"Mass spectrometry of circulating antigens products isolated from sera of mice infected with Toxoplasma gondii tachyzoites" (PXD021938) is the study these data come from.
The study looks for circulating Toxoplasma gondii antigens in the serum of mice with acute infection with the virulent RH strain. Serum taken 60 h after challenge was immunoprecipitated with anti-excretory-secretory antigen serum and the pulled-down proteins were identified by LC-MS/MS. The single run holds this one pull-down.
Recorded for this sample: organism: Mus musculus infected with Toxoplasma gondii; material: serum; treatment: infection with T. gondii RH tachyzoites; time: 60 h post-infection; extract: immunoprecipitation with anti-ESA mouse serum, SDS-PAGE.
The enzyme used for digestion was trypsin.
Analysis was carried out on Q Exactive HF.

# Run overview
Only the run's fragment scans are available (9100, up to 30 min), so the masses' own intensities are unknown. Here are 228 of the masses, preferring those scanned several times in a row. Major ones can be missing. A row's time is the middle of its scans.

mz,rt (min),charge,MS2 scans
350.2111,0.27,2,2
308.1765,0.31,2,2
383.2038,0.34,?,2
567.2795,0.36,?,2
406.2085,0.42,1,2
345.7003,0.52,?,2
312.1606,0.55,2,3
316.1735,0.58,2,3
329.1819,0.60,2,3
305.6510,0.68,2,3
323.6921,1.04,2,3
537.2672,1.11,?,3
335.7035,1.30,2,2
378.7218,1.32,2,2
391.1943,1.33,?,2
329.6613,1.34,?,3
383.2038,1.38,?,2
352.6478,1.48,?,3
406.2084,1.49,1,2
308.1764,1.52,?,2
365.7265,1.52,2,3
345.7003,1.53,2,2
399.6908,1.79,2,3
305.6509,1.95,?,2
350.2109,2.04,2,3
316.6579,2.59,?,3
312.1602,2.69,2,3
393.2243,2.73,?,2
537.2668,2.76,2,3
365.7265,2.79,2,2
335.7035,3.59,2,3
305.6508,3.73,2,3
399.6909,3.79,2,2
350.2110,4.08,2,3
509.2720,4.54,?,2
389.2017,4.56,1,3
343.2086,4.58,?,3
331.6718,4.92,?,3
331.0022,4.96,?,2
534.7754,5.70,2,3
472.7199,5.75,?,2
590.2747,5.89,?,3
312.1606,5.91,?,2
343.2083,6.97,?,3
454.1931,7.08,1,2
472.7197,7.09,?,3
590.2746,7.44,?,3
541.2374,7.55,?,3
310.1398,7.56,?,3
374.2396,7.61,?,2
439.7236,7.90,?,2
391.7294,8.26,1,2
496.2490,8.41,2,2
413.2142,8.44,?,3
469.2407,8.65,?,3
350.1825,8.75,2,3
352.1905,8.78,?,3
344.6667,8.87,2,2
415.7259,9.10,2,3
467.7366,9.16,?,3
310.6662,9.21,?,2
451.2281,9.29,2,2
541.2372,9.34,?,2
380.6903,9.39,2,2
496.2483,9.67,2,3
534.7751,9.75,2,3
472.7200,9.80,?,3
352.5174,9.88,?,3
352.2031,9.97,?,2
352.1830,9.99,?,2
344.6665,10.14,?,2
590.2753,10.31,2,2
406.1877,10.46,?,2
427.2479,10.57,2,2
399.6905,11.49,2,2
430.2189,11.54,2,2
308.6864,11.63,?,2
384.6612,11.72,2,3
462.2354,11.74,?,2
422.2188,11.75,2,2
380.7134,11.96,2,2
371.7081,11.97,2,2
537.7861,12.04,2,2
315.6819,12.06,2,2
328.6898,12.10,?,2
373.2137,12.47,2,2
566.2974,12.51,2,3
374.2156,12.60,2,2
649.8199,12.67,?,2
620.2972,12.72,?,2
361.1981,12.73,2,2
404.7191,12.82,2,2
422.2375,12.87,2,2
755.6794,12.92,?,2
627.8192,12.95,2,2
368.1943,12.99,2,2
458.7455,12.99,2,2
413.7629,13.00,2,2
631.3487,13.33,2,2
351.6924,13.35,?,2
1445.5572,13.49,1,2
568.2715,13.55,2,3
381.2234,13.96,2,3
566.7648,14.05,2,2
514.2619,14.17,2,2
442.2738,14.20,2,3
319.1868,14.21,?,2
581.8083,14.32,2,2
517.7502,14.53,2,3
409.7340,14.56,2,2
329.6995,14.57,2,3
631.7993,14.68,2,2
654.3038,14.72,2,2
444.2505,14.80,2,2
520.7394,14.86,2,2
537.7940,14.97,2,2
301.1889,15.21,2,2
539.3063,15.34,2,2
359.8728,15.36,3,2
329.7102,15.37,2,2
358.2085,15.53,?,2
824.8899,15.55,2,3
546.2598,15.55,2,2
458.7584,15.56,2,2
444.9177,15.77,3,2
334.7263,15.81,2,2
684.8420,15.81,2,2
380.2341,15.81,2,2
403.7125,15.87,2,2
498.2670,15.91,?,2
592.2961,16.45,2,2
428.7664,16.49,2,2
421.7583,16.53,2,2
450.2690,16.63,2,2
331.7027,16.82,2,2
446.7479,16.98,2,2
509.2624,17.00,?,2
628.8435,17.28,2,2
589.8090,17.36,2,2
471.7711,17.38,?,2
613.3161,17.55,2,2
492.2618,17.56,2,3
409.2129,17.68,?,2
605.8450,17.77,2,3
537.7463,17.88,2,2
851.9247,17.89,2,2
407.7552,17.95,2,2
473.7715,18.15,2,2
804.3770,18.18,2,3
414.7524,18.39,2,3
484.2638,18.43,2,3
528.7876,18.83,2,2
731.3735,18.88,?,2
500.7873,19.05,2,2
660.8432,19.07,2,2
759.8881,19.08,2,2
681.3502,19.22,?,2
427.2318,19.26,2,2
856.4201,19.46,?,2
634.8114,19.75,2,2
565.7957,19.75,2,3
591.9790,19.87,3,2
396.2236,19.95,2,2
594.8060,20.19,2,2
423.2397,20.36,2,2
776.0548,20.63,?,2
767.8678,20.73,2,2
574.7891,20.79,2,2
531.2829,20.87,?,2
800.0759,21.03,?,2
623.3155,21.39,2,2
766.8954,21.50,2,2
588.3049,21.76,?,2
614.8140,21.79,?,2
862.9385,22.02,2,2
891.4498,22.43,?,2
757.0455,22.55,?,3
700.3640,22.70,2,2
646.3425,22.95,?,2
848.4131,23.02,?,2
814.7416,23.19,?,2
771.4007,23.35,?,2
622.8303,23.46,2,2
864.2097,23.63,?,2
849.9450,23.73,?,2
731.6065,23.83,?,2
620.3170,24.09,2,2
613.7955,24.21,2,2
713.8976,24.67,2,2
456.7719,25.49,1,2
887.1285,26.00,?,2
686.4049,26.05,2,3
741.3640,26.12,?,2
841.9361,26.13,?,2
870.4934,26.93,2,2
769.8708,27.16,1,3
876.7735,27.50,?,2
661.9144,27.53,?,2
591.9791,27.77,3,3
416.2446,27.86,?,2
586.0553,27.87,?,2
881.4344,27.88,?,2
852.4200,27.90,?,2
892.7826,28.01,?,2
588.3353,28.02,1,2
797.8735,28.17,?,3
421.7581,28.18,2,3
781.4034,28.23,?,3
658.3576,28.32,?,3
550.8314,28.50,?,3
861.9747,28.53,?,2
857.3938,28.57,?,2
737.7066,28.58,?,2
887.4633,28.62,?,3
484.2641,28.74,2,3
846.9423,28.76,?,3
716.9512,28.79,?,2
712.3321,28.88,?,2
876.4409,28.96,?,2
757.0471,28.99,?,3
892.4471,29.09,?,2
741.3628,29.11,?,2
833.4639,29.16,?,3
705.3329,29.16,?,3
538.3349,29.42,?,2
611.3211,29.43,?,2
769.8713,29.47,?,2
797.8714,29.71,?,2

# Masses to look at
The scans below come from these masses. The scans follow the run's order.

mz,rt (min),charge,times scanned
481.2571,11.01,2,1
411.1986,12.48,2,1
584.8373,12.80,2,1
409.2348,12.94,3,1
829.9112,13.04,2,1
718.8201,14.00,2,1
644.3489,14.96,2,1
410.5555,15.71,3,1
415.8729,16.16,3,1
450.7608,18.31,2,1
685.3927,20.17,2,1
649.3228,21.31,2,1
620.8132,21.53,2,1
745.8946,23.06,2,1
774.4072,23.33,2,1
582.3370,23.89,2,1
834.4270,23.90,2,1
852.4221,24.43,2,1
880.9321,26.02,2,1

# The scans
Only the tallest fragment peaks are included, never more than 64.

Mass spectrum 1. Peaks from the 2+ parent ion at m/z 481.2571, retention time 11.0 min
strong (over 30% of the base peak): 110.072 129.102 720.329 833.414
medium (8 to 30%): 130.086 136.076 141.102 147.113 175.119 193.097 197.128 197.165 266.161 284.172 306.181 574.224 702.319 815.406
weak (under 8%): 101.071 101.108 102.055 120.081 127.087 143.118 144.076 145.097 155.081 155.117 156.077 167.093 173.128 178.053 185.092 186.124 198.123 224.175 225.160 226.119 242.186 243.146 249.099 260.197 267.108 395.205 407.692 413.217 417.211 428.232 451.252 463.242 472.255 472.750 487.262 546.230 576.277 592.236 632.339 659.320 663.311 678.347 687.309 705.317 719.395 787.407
Match: KLGSYEHK [99%]
Peak identities:
- 101.108: a1
- 102.055: immonium E
- 110.072: immonium H
- 129.102: y1-H2O
- 130.086: y1-NH3
- 136.076: immonium Y
- 147.113: y1
- 224.175: b2-H2O
- 225.160: b2-NH3
- 242.186: b2
- 249.099: int(EH-H2O)
- 266.161: y2-H2O
- 267.108: int(EH)
- 284.172: y2
- 395.205: y3-H2O
- 413.217: y3
- 417.211: y7 2+
- 472.255: p-H2O 2+
- 472.750: p-NH3 2+
- 576.277: y4
- 663.311: y5
- 678.347: b6
- 702.319: y6-H2O
- 720.329: y6
- 787.407: a7
- 815.406: b7
- 833.414: y7

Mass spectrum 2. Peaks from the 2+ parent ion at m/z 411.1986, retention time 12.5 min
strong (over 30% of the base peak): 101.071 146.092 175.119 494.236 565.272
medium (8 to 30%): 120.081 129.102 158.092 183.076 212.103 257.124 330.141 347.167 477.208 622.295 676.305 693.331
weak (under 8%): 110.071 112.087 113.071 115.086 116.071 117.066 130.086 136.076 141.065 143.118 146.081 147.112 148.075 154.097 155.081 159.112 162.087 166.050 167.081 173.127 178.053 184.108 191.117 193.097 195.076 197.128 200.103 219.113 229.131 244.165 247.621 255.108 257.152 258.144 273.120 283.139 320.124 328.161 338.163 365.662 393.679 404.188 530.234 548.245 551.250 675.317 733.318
Match: none found

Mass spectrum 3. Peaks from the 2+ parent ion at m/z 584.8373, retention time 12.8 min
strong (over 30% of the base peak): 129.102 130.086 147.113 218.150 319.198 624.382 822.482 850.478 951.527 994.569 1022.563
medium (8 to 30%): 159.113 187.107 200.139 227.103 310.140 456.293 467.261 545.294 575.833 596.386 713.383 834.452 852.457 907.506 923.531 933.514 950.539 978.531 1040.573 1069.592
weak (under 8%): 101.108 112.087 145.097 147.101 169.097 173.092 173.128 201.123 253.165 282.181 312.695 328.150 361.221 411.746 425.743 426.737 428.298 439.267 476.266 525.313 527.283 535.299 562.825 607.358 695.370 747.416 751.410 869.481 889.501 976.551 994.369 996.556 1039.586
Match: VSIRPAPETAK [99%]
Peak identities:
- 101.108: immonium K
- 112.087: immonium R-NH3
- 129.102: y1-H2O
- 130.086: y1-NH3
- 145.097: int(TA-CO)
- 147.113: y1
- 159.113: a2
- 169.097: b2-H2O
- 173.092: int(TA)
- 187.107: b2
- 200.139: y2-H2O
- 201.123: y2-NH3
- 218.150: y2
- 227.103: int(PE)
- 282.181: b3-H2O
- 310.140: int(PET-H2O)
- 312.695: b6 2+
- 319.198: y3
- 328.150: int(PET)
- 361.221: b7 2+
- 425.743: b8 2+
- 428.298: a4
- 439.267: b4-NH3
- 456.293: b4
- 467.261: b9-H2O 2+
- 476.266: b9 2+
- 527.283: y5-H2O
- 535.299: y10 2+
- 545.294: y5
- 575.833: p-H2O 2+
- 596.386: a6
- 607.358: b6-NH3
- 624.382: b6
- 695.370: y7-H2O
- 713.383: y7
- 822.482: a8
- 850.478: b8
- 852.457: y8-NH3
- 869.481: y8
- 923.531: a9
- 933.514: b9-H2O
- 951.527: b9
- 994.569: a10
- 1022.563: b10
- 1069.592: y10

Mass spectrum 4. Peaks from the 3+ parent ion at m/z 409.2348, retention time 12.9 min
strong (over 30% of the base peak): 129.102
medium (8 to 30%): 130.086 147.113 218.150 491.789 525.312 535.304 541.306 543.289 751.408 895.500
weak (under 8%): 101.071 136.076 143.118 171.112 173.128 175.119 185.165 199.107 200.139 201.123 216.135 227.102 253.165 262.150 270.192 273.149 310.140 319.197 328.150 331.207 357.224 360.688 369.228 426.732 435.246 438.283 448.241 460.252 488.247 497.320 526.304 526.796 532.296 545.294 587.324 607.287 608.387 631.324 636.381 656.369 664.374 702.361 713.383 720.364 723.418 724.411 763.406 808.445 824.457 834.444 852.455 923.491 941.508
Compared with scan 3, the neutral mass is about 57.02 Da heavier. Recurring here: that scan's y1, y2, y3, y5, y7 and y10 2+.
Match: [Carbamidomethyl]-VSIRPAPETAK [90%]
Peak identities:
- 129.102: a1
- 130.086: y1-NH3
- 147.113: y1
- 199.107: int(PE-CO)
- 200.139: y2-H2O
- 201.123: y2-NH3
- 216.135: a2
- 218.150: y2
- 227.102: int(PE)
- 270.192: int(IR)
- 273.149: y5 2+
- 310.140: int(PET-H2O)
- 319.197: y3
- 328.150: int(PET)
- 357.224: int(SIR)
- 426.732: y8-NH3 2+
- 435.246: y8 2+
- 438.283: int(IRPA)
- 448.241: y4
- 491.789: y9 2+
- 526.304: y10-H2O 2+
- 526.796: y10-NH3 2+
- 535.304: y10 2+
- 545.294: y5
- 664.374: b6-NH3
- 713.383: y7
- 852.455: y8-NH3

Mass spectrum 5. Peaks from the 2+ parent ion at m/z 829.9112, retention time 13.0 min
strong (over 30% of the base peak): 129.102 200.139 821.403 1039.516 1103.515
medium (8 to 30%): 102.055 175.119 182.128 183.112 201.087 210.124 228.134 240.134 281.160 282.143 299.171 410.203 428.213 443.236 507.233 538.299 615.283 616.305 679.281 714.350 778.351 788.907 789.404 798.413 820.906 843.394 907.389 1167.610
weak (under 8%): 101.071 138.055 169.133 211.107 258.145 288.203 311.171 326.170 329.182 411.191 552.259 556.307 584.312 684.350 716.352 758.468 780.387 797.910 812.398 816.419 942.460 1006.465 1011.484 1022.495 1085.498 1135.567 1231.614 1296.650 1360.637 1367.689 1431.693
Match: QVAEKPVEVGDGM[Oxidation]QR [99%]
Peak identities:
- 101.071: a1
- 102.055: immonium E
- 175.119: y1
- 200.139: a2
- 201.087: int(AE)
- 210.124: b2-H2O
- 211.107: b2-NH3
- 228.134: b2
- 240.134: int(EK-H2O)
- 258.145: int(EK)
- 281.160: b3-H2O
- 282.143: b3-NH3
- 299.171: b3
- 311.171: int(AEK-H2O)
- 326.170: int(PVE)
- 329.182: int(AEK)
- 410.203: b4-H2O
- 411.191: b4-NH3
- 428.213: b4
- 443.236: y4-CH4SO
- 507.233: y4
- 538.299: b5-H2O
- 552.259: y10 2+
- 556.307: b5
- 584.312: y11-CH4SO 2+
- 615.283: y6-CH4SO
- 616.305: y11 2+
- 679.281: y6
- 684.350: y13-CH4SO 2+
- 714.350: y7-CH4SO
- 716.352: y13 2+
- 778.351: y7
- 797.910: p-CH4SO 2+
- 798.413: p-CH4SO 2+ iso1
- 820.906: p-H2O 2+
- 821.403: p-NH3 2+
- 843.394: y8-CH4SO
- 907.389: y8
- 942.460: y9-CH4SO
- 1006.465: y9
- 1039.516: y10-CH4SO
- 1085.498: y10-H2O
- 1103.515: y10
- 1135.567: b11-NH3
- 1167.610: y11-CH4SO
- 1231.614: y11
- 1296.650: y12-CH4SO
- 1360.637: y12
- 1367.689: y13-CH4SO
- 1431.693: y13

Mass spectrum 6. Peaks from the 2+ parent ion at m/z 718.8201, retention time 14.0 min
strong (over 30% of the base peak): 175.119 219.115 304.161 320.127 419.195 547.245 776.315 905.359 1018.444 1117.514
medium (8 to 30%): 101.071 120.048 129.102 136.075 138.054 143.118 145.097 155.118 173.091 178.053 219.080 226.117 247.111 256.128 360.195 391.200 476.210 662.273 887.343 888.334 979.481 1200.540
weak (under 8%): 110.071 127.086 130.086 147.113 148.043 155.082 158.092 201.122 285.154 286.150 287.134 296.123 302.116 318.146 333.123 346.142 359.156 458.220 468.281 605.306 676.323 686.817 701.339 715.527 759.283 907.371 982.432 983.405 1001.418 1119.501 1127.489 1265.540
Match: TAM[Oxidation]VIENDAGDER [99%]
Peak identities:
- 145.097: a2
- 155.082: b2-H2O
- 158.092: y1-NH3
- 173.091: b2
- 175.119: y1
- 219.080: int(AM[Oxidation])
- 219.115: int(M[Oxidation]V-CO)
- 247.111: int(M[Oxidation]V)
- 256.128: b3-CH4SO
- 286.150: y2-H2O
- 287.134: y2-NH3
- 302.116: b3-H2O
- 304.161: y2
- 318.146: int(AM[Oxidation]V)
- 320.127: b3
- 360.195: int(M[Oxidation]VI)
- 391.200: a4
- 419.195: b4
- 468.281: b5-CH4SO
- 476.210: y4
- 547.245: y5
- 662.273: y6
- 686.817: p-CH4SO 2+
- 759.283: y7-NH3
- 776.315: y7
- 887.343: y8-H2O
- 888.334: y8-NH3
- 905.359: y8
- 1001.418: b10-NH3
- 1018.444: b10
- 1117.514: y10
- 1200.540: y11-CH4SO

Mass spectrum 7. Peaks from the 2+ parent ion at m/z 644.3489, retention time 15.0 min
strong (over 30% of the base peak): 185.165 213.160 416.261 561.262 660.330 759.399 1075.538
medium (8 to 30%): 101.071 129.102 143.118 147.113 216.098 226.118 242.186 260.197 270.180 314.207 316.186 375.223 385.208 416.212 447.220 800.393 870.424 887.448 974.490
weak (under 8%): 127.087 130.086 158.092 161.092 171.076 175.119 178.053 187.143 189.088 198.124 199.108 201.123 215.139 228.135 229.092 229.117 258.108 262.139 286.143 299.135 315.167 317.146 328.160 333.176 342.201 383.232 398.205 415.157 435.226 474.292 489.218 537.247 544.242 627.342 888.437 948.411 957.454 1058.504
Match: VITSQVVNNADK [99%]
Peak identities:
- 101.071: immonium Q
- 129.102: y1-H2O
- 130.086: y1-NH3
- 147.113: y1
- 161.092: int(TS-CO)
- 171.076: int(TS-H2O)
- 185.165: a2
- 187.143: int(IT-CO)
- 189.088: int(TS)
- 213.160: b2
- 215.139: int(IT)
- 216.098: int(SQ)
- 228.135: int(QV)
- 229.092: int(NN)
- 262.139: y2
- 299.135: int(TSQ-H2O)
- 314.207: b3
- 315.167: y3-H2O
- 317.146: int(TSQ)
- 328.160: int(VNN)
- 333.176: y3
- 383.232: b4-H2O
- 415.157: int(NNAD)
- 416.212: int(TSQV)
- 435.226: y8-H2O 2+
- 447.220: y4
- 561.262: y5
- 660.330: y6
- 759.399: y7
- 870.424: y8-NH3
- 974.490: y9
- 1058.504: y10-NH3
- 1075.538: y10

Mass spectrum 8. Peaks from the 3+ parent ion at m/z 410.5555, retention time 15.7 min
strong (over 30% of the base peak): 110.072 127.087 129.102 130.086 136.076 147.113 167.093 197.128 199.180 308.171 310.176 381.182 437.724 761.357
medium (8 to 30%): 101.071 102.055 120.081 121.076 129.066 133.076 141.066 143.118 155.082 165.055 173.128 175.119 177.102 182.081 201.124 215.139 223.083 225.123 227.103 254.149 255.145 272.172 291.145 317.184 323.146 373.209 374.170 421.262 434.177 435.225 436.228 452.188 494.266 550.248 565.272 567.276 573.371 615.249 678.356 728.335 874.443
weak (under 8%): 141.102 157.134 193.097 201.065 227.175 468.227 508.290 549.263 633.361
Match: ELIIH[Carbamidomethyl]QEYK [75%]
Peak identities:
- 101.071: immonium Q
- 102.055: a1
- 110.072: immonium H
- 129.102: y1-H2O
- 130.086: y1-NH3
- 136.076: immonium Y
- 147.113: y1
- 215.139: a2
- 225.123: b2-H2O
- 310.176: y2
- 381.182: y5 2+
- 434.177: int(H[Carbamidomethyl]QE-H2O)
- 436.228: int(IH[Carbamidomethyl]Q)
- 437.724: y6 2+
- 452.188: int(H[Carbamidomethyl]QE)
- 494.266: y7 2+
- 549.263: y4-H2O
- 550.248: y4-NH3
- 565.272: int(IH[Carbamidomethyl]QE)
- 567.276: y4
- 615.249: int(H[Carbamidomethyl]QEY)
- 761.357: y5
- 874.443: y6

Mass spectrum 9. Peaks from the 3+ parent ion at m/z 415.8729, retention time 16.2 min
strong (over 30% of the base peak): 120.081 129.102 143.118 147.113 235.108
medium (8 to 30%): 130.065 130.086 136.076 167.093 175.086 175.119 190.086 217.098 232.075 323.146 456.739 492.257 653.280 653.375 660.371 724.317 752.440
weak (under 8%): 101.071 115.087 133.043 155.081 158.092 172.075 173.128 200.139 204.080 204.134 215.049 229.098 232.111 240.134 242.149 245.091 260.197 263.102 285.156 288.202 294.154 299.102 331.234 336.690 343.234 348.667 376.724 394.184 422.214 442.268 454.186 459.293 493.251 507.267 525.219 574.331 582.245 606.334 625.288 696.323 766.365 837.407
Match: DFAC[Carbamidomethyl]VH[Carbamidomethyl]QALK [90%]
Peak identities:
- 101.071: immonium Q
- 120.081: immonium F
- 129.102: y1-H2O
- 130.086: y1-NH3
- 133.043: immonium C(cam)
- 147.113: y1
- 204.080: int(AC[Carbamidomethyl]-CO)
- 232.075: int(AC[Carbamidomethyl])
- 235.108: a2
- 245.091: b2-H2O
- 260.197: y2
- 263.102: b2
- 294.154: int(VH[Carbamidomethyl])
- 323.146: int(H[Carbamidomethyl]Q)
- 331.234: y3
- 376.724: y6 2+
- 394.184: int(H[Carbamidomethyl]QA)
- 422.214: int(VH[Carbamidomethyl]Q)
- 442.268: y4-NH3
- 454.186: int(C[Carbamidomethyl]VH[Carbamidomethyl])
- 456.739: y7 2+
- 459.293: y4
- 492.257: y8 2+
- 493.251: int(VH[Carbamidomethyl]QA)
- 507.267: int(H[Carbamidomethyl]QAL)
- 582.245: int(C[Carbamidomethyl]VH[Carbamidomethyl]Q)
- 653.375: y5
- 752.440: y6

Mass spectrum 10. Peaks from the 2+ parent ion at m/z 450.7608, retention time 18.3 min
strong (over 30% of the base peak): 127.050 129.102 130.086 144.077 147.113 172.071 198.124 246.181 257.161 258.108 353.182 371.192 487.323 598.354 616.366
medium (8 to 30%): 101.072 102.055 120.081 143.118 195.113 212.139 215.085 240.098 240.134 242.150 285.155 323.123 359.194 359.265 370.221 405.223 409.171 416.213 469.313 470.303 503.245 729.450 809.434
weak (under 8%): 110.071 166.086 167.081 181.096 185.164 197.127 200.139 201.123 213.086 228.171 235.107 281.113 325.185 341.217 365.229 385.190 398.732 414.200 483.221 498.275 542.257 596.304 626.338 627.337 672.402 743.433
Match: [Carbamidomethyl]-NLEQLVK [90%]
Peak identities:
- 101.072: immonium Q
- 102.055: immonium E
- 129.102: y1-H2O
- 130.086: y1-NH3
- 144.077: a1
- 147.113: y1
- 172.071: b1
- 228.171: y2-H2O
- 240.098: int(EQ-H2O)
- 242.150: int(QL)
- 246.181: y2
- 257.161: a2
- 258.108: int(EQ)
- 285.155: b2
- 341.217: int(QLV)
- 353.182: int(LEQ-H2O)
- 359.265: y3
- 365.229: y6 2+
- 371.192: int(LEQ)
- 414.200: b3
- 469.313: y4-H2O
- 487.323: y4
- 542.257: b4
- 598.354: y5-H2O
- 616.366: y5
- 729.450: y6

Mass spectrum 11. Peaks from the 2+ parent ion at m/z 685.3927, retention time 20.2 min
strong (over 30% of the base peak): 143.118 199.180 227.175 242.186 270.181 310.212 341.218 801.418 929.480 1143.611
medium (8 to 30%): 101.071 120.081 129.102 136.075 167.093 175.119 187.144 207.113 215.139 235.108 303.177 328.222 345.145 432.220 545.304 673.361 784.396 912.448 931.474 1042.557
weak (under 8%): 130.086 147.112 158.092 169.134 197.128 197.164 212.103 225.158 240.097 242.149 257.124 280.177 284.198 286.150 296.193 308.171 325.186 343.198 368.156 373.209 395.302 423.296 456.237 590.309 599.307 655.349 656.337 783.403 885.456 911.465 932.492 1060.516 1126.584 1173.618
Match: LLTIQQQLEQR [99%]
Peak identities:
- 101.071: immonium Q
- 158.092: y1-NH3
- 175.119: y1
- 187.144: int(LT-CO)
- 197.128: int(LT-H2O)
- 199.180: a2
- 215.139: int(LT)
- 227.175: b2
- 242.149: int(IQ)
- 257.124: int(QQ)
- 286.150: y2-NH3
- 303.177: y2
- 310.212: b3-H2O
- 325.186: int(TIQ-H2O)
- 328.222: b3
- 343.198: int(TIQ)
- 423.296: b4-H2O
- 432.220: y3
- 456.237: y7-H2O 2+
- 545.304: y4
- 655.349: y5-H2O
- 656.337: y5-NH3
- 673.361: y5
- 783.403: y6-H2O
- 784.396: y6-NH3
- 801.418: y6
- 911.465: y7-H2O
- 912.448: y7-NH3
- 929.480: y7
- 1042.557: y8
- 1126.584: y9-NH3
- 1143.611: y9

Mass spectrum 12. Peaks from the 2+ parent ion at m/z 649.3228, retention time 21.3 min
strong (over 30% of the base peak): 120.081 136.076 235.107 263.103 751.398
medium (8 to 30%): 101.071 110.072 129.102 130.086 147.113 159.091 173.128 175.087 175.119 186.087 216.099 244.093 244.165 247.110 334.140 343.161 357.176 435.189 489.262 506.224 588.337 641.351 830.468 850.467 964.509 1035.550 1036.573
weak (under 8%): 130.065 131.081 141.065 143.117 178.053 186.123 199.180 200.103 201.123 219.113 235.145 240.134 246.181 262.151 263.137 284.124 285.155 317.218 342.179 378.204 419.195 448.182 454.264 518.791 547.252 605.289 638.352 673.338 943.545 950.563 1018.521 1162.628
Match: DFANVYVD[Carbamidomethyl]AVK [90%]
Peak identities:
- 120.081: immonium F
- 129.102: y1-H2O
- 130.086: y1-NH3
- 136.076: immonium Y
- 147.113: y1
- 186.087: int(AN)
- 216.099: int(D[Carbamidomethyl]A-CO)
- 219.113: int(FA)
- 235.107: a2
- 235.145: int(VY-CO)
- 244.093: int(D[Carbamidomethyl]A)
- 246.181: y2
- 263.103: b2
- 263.137: int(VY)
- 285.155: int(ANV)
- 317.218: y3
- 334.140: b3
- 343.161: int(VD[Carbamidomethyl]A)
- 435.189: int(YVD[Carbamidomethyl])
- 448.182: b4
- 489.262: y4
- 506.224: int(YVD[Carbamidomethyl]A)
- 547.252: b5
- 588.337: y5
- 751.398: y6
- 850.467: y7
- 964.509: y8
- 1018.521: y9-NH3
- 1035.550: y9

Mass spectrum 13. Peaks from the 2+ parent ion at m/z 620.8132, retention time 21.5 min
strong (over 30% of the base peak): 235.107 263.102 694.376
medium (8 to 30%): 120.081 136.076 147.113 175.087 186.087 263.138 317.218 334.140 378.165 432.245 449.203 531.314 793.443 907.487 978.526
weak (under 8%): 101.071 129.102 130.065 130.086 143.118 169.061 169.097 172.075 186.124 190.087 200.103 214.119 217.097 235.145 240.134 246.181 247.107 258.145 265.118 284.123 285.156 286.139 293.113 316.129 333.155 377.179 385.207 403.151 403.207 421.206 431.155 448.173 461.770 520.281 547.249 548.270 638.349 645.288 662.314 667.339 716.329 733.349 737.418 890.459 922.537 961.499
Compared with scan 12, the neutral mass is about 57.02 Da lighter. The peaks in common include that scan's b2, b3, b5, y1, y2 and y3. Shifted by that mass: scan 12's y4 to 432.245, y5 to 531.314, y6 to 694.376, y7 to 793.443, y8 to 907.487.
Match: DFANVYVDAVK [99%]
Peak identities:
- 120.081: immonium F
- 129.102: y1-H2O
- 130.086: y1-NH3
- 136.076: immonium Y
- 147.113: y1
- 186.087: int(AN)
- 186.124: int(NV-CO)
- 214.119: int(NV)
- 235.107: a2
- 235.145: int(VY-CO)
- 246.181: y2
- 263.102: b2
- 263.138: int(VY)
- 285.156: int(ANV)
- 286.139: int(VDA)
- 316.129: b3-H2O
- 317.218: y3
- 333.155: int(FAN)
- 334.140: b3
- 377.179: int(NVY)
- 378.165: int(YVD)
- 385.207: int(VDAV)
- 431.155: b4-NH3
- 432.245: y4
- 449.203: int(YVDA)
- 531.314: y5
- 547.249: b5
- 694.376: y6
- 793.443: y7
- 890.459: y8-NH3
- 907.487: y8
- 961.499: y9-NH3
- 978.526: y9

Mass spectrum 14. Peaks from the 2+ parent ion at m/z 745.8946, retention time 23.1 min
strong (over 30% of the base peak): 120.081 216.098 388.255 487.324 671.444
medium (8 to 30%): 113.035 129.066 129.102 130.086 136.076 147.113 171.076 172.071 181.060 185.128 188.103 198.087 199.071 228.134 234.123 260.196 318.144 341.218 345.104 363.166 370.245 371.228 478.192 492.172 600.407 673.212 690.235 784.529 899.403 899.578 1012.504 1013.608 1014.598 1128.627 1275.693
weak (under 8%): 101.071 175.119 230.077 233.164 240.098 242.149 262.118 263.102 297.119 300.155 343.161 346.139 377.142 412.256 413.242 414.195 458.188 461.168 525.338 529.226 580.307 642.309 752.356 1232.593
Match: TNFDNDIALVQLK [99%]
Peak identities:
- 101.071: immonium Q
- 120.081: immonium F
- 129.102: y1-H2O
- 130.086: y1-NH3
- 147.113: y1
- 185.128: int(IA)
- 188.103: a2
- 198.087: b2-H2O
- 199.071: b2-NH3
- 216.098: b2
- 228.134: int(VQ)
- 230.077: int(DN)
- 234.123: int(NF-CO)
- 242.149: int(QL)
- 260.196: y2
- 262.118: int(NF)
- 263.102: int(FD)
- 300.155: int(DIA)
- 341.218: int(LVQ)
- 343.161: int(NDI)
- 345.104: int(DND)
- 346.139: b3-NH3
- 363.166: b3
- 370.245: y3-H2O
- 371.228: y3-NH3
- 377.142: int(NFD)
- 388.255: y3
- 412.256: int(ALVQ)
- 413.242: int(DIAL)
- 414.195: int(NDIA)
- 458.188: int(DNDI)
- 461.168: b4-NH3
- 478.192: b4
- 487.324: y4
- 492.172: int(FDND)
- 600.407: y5
- 671.444: y6
- 690.235: b6-NH3
- 784.529: y7
- 1128.627: y10
- 1275.693: y11
Probably mixed in: EQGYIFGDYIER/2 at m/z 745.35, with y1 175.119, y4 580.307, y6 752.356, y8 1012.504, y10 1232.593

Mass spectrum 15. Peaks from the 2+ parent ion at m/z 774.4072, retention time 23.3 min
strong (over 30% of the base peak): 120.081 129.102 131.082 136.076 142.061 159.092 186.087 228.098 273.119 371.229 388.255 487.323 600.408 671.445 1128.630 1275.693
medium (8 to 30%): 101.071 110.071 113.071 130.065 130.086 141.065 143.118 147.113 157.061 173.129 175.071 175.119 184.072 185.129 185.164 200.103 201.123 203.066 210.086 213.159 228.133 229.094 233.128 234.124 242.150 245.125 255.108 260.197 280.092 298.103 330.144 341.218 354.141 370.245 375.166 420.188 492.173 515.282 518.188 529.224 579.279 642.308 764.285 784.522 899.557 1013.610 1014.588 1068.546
Relative to scan 14, this peptide measures about 57.03 Da heavier. Recurring here: scan 14's y2, y3, y4, y5, y6, y7, y10 and y11. Shifted by that mass: that scan's b2 to 273.119, b3 to 420.188.
Match: [Carbamidomethyl]-TNFDNDIALVQLK [70%]
Peak identities:
- 101.071: immonium Q
- 120.081: immonium F
- 129.102: y1-H2O
- 130.086: y1-NH3
- 131.082: a1
- 147.113: y1
- 185.129: int(IA)
- 185.164: int(LV-CO)
- 213.159: int(LV)
- 228.133: int(VQ)
- 242.150: int(QL)
- 245.125: a2
- 255.108: b2-H2O
- 260.197: y2
- 273.119: b2
- 341.218: int(LVQ)
- 370.245: y3-H2O
- 371.229: y3-NH3
- 388.255: y3
- 420.188: b3
- 487.323: y4
- 492.173: int(FDND)
- 518.188: b4-NH3
- 600.408: y5
- 671.445: y6
- 764.285: b6
- 784.522: y7
- 899.557: y8
- 1128.630: y10
- 1275.693: y11

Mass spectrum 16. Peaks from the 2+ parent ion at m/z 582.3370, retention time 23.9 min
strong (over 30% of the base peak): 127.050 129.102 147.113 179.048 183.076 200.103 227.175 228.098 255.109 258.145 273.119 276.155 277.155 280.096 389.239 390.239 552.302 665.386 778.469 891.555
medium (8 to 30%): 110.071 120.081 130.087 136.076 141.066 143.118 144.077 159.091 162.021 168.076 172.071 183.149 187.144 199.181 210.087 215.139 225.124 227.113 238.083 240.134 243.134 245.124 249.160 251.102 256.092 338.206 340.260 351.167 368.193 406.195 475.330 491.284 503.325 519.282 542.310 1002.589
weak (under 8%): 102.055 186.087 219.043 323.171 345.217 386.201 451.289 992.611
Match: [Carbamidomethyl]-NTLIIYLEK [85%]
Peak identities:
- 102.055: immonium E
- 129.102: y1-H2O
- 130.087: y1-NH3
- 136.076: immonium Y
- 144.077: a1
- 147.113: y1
- 172.071: b1
- 187.144: int(TL-CO)
- 199.181: int(LI-CO)
- 215.139: int(TL)
- 225.124: int(LE-H2O)
- 227.175: int(LI)
- 243.134: int(LE)
- 245.124: a2
- 249.160: int(IY-CO)
- 255.109: b2-H2O
- 256.092: b2-NH3
- 258.145: y2-H2O
- 273.119: b2
- 276.155: y2
- 277.155: int(IY)
- 340.260: int(LII)
- 368.193: b3-H2O
- 386.201: b3
- 389.239: y3
- 390.239: int(IIY)
- 406.195: int(YLE)
- 503.325: int(LIIY)
- 519.282: int(IYLE)
- 552.302: y4
- 665.386: y5
- 778.469: y6
- 891.555: y7

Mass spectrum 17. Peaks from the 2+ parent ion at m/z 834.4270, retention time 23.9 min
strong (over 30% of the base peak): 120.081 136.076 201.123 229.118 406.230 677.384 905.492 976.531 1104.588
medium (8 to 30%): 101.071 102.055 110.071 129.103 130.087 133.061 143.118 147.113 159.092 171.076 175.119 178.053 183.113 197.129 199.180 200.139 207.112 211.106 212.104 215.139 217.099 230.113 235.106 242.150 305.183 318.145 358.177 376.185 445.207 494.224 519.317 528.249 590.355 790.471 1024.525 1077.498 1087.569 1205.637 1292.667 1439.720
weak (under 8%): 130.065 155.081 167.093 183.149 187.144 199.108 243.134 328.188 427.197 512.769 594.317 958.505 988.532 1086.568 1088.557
Match: EVFSTQADLSAITGTK [99%]
Peak identities:
- 101.071: immonium Q
- 102.055: a1
- 120.081: immonium F
- 129.103: y1-H2O
- 130.087: y1-NH3
- 147.113: y1
- 187.144: int(IT-CO)
- 197.129: int(IT-H2O)
- 201.123: a2
- 207.112: int(FS-CO)
- 211.106: b2-H2O
- 212.104: int(TQ-H2O)
- 215.139: int(IT)
- 217.099: int(FS-H2O)
- 229.118: b2
- 230.113: int(TQ)
- 235.106: int(FS)
- 305.183: y3
- 358.177: b3-H2O
- 376.185: b3
- 406.230: y4
- 445.207: b4-H2O
- 519.317: y5
- 590.355: y6
- 594.317: y12-H2O 2+
- 677.384: y7
- 790.471: y8
- 905.492: y9
- 976.531: y10
- 1086.568: y11-H2O
- 1087.569: y11-NH3
- 1104.588: y11
- 1205.637: y12
- 1292.667: y13

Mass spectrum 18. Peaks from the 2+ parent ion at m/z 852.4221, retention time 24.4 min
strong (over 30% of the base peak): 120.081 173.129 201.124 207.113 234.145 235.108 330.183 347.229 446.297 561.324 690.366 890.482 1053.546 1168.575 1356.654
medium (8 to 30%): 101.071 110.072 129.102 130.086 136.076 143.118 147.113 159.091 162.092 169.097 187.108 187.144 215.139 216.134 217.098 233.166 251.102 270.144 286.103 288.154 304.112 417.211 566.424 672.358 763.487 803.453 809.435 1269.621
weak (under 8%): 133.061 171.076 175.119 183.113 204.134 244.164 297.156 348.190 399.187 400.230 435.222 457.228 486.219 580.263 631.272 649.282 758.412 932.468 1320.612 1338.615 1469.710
Match: FSISTDYSLEDVLSK [99%]
Peak identities:
- 120.081: immonium F
- 129.102: y1-H2O
- 130.086: y1-NH3
- 136.076: immonium Y
- 147.113: y1
- 173.129: int(SI-CO)
- 183.113: int(SI-H2O)
- 201.124: int(SI)
- 207.113: a2
- 216.134: y2-H2O
- 217.098: b2-H2O
- 234.145: y2
- 235.108: b2
- 251.102: int(YS)
- 270.144: int(SIS-H2O)
- 286.103: int(STD-H2O)
- 288.154: int(SIS)
- 304.112: int(STD)
- 330.183: b3-H2O
- 347.229: y3
- 348.190: b3
- 417.211: b4-H2O
- 435.222: b4
- 446.297: y4
- 457.228: int(LEDV)
- 561.324: y5
- 672.358: y6-H2O
- 690.366: y6
- 803.453: y7
- 890.482: y8
- 1053.546: y9
- 1168.575: y10
- 1269.621: y11
- 1356.654: y12

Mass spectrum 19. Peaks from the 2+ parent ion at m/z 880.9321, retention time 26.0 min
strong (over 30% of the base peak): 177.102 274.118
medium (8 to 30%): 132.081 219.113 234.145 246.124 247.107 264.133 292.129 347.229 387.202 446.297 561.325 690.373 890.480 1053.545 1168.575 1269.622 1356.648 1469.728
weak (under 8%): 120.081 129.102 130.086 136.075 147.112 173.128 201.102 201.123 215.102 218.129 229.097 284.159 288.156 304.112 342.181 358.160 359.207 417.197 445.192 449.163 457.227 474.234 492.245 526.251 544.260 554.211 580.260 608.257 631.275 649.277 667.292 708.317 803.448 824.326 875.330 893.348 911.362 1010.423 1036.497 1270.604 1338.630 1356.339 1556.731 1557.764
Against scan 18, this peptide measures about 57.02 Da heavier. Recurring here: scan 18's y5, y6, y7, y8, y9, y10, y11 and y12. Moved by the same mass: scan 18's b2 to 292.129, b4 to 492.245.
Match: [Carbamidomethyl]-FSISTDYSLEDVLSK [60%]
Peak identities:
- 120.081: immonium F
- 129.102: y1-H2O
- 130.086: y1-NH3
- 136.075: immonium Y
- 147.112: y1
- 173.128: int(SI-CO)
- 177.102: a1
- 201.123: int(SI)
- 215.102: int(DV)
- 234.145: y2
- 264.133: a2
- 274.118: b2-H2O
- 288.156: int(SIS)
- 292.129: b2
- 304.112: int(STD)
- 347.229: y3
- 358.160: int(LED)
- 387.202: b3-H2O
- 417.197: int(ISTD)
- 445.192: int(SLED)
- 446.297: y4
- 457.227: int(LEDV)
- 474.234: b4-H2O
- 492.245: b4
- 561.325: y5
- 690.373: y6
- 708.317: b6
- 803.448: y7
- 890.480: y8
- 1053.545: y9
- 1168.575: y10
- 1269.622: y11
- 1338.630: y12-H2O
- 1356.648: y12
- 1469.728: y13

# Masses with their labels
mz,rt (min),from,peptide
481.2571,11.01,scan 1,KLGSYEHK
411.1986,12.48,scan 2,not assigned
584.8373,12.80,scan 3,VSIRPAPETAK
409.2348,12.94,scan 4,[Carbamidomethyl]-VSIRPAPETAK
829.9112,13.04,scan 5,QVAEKPVEVGDGM[Oxidation]QR
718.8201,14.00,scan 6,TAM[Oxidation]VIENDAGDER
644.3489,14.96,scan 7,VITSQVVNNADK
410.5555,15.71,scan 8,ELIIH[Carbamidomethyl]QEYK (uncertain)
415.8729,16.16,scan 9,DFAC[Carbamidomethyl]VH[Carbamidomethyl]QALK
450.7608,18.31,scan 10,[Carbamidomethyl]-NLEQLVK
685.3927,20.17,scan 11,LLTIQQQLEQR
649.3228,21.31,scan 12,DFANVYVD[Carbamidomethyl]AVK
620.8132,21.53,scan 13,DFANVYVDAVK
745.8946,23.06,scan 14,TNFDNDIALVQLK
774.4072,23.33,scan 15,[Carbamidomethyl]-TNFDNDIALVQLK (uncertain)
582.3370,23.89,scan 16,[Carbamidomethyl]-NTLIIYLEK
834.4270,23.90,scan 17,EVFSTQADLSAITGTK
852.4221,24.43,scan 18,FSISTDYSLEDVLSK
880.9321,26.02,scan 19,[Carbamidomethyl]-FSISTDYSLEDVLSK (uncertain)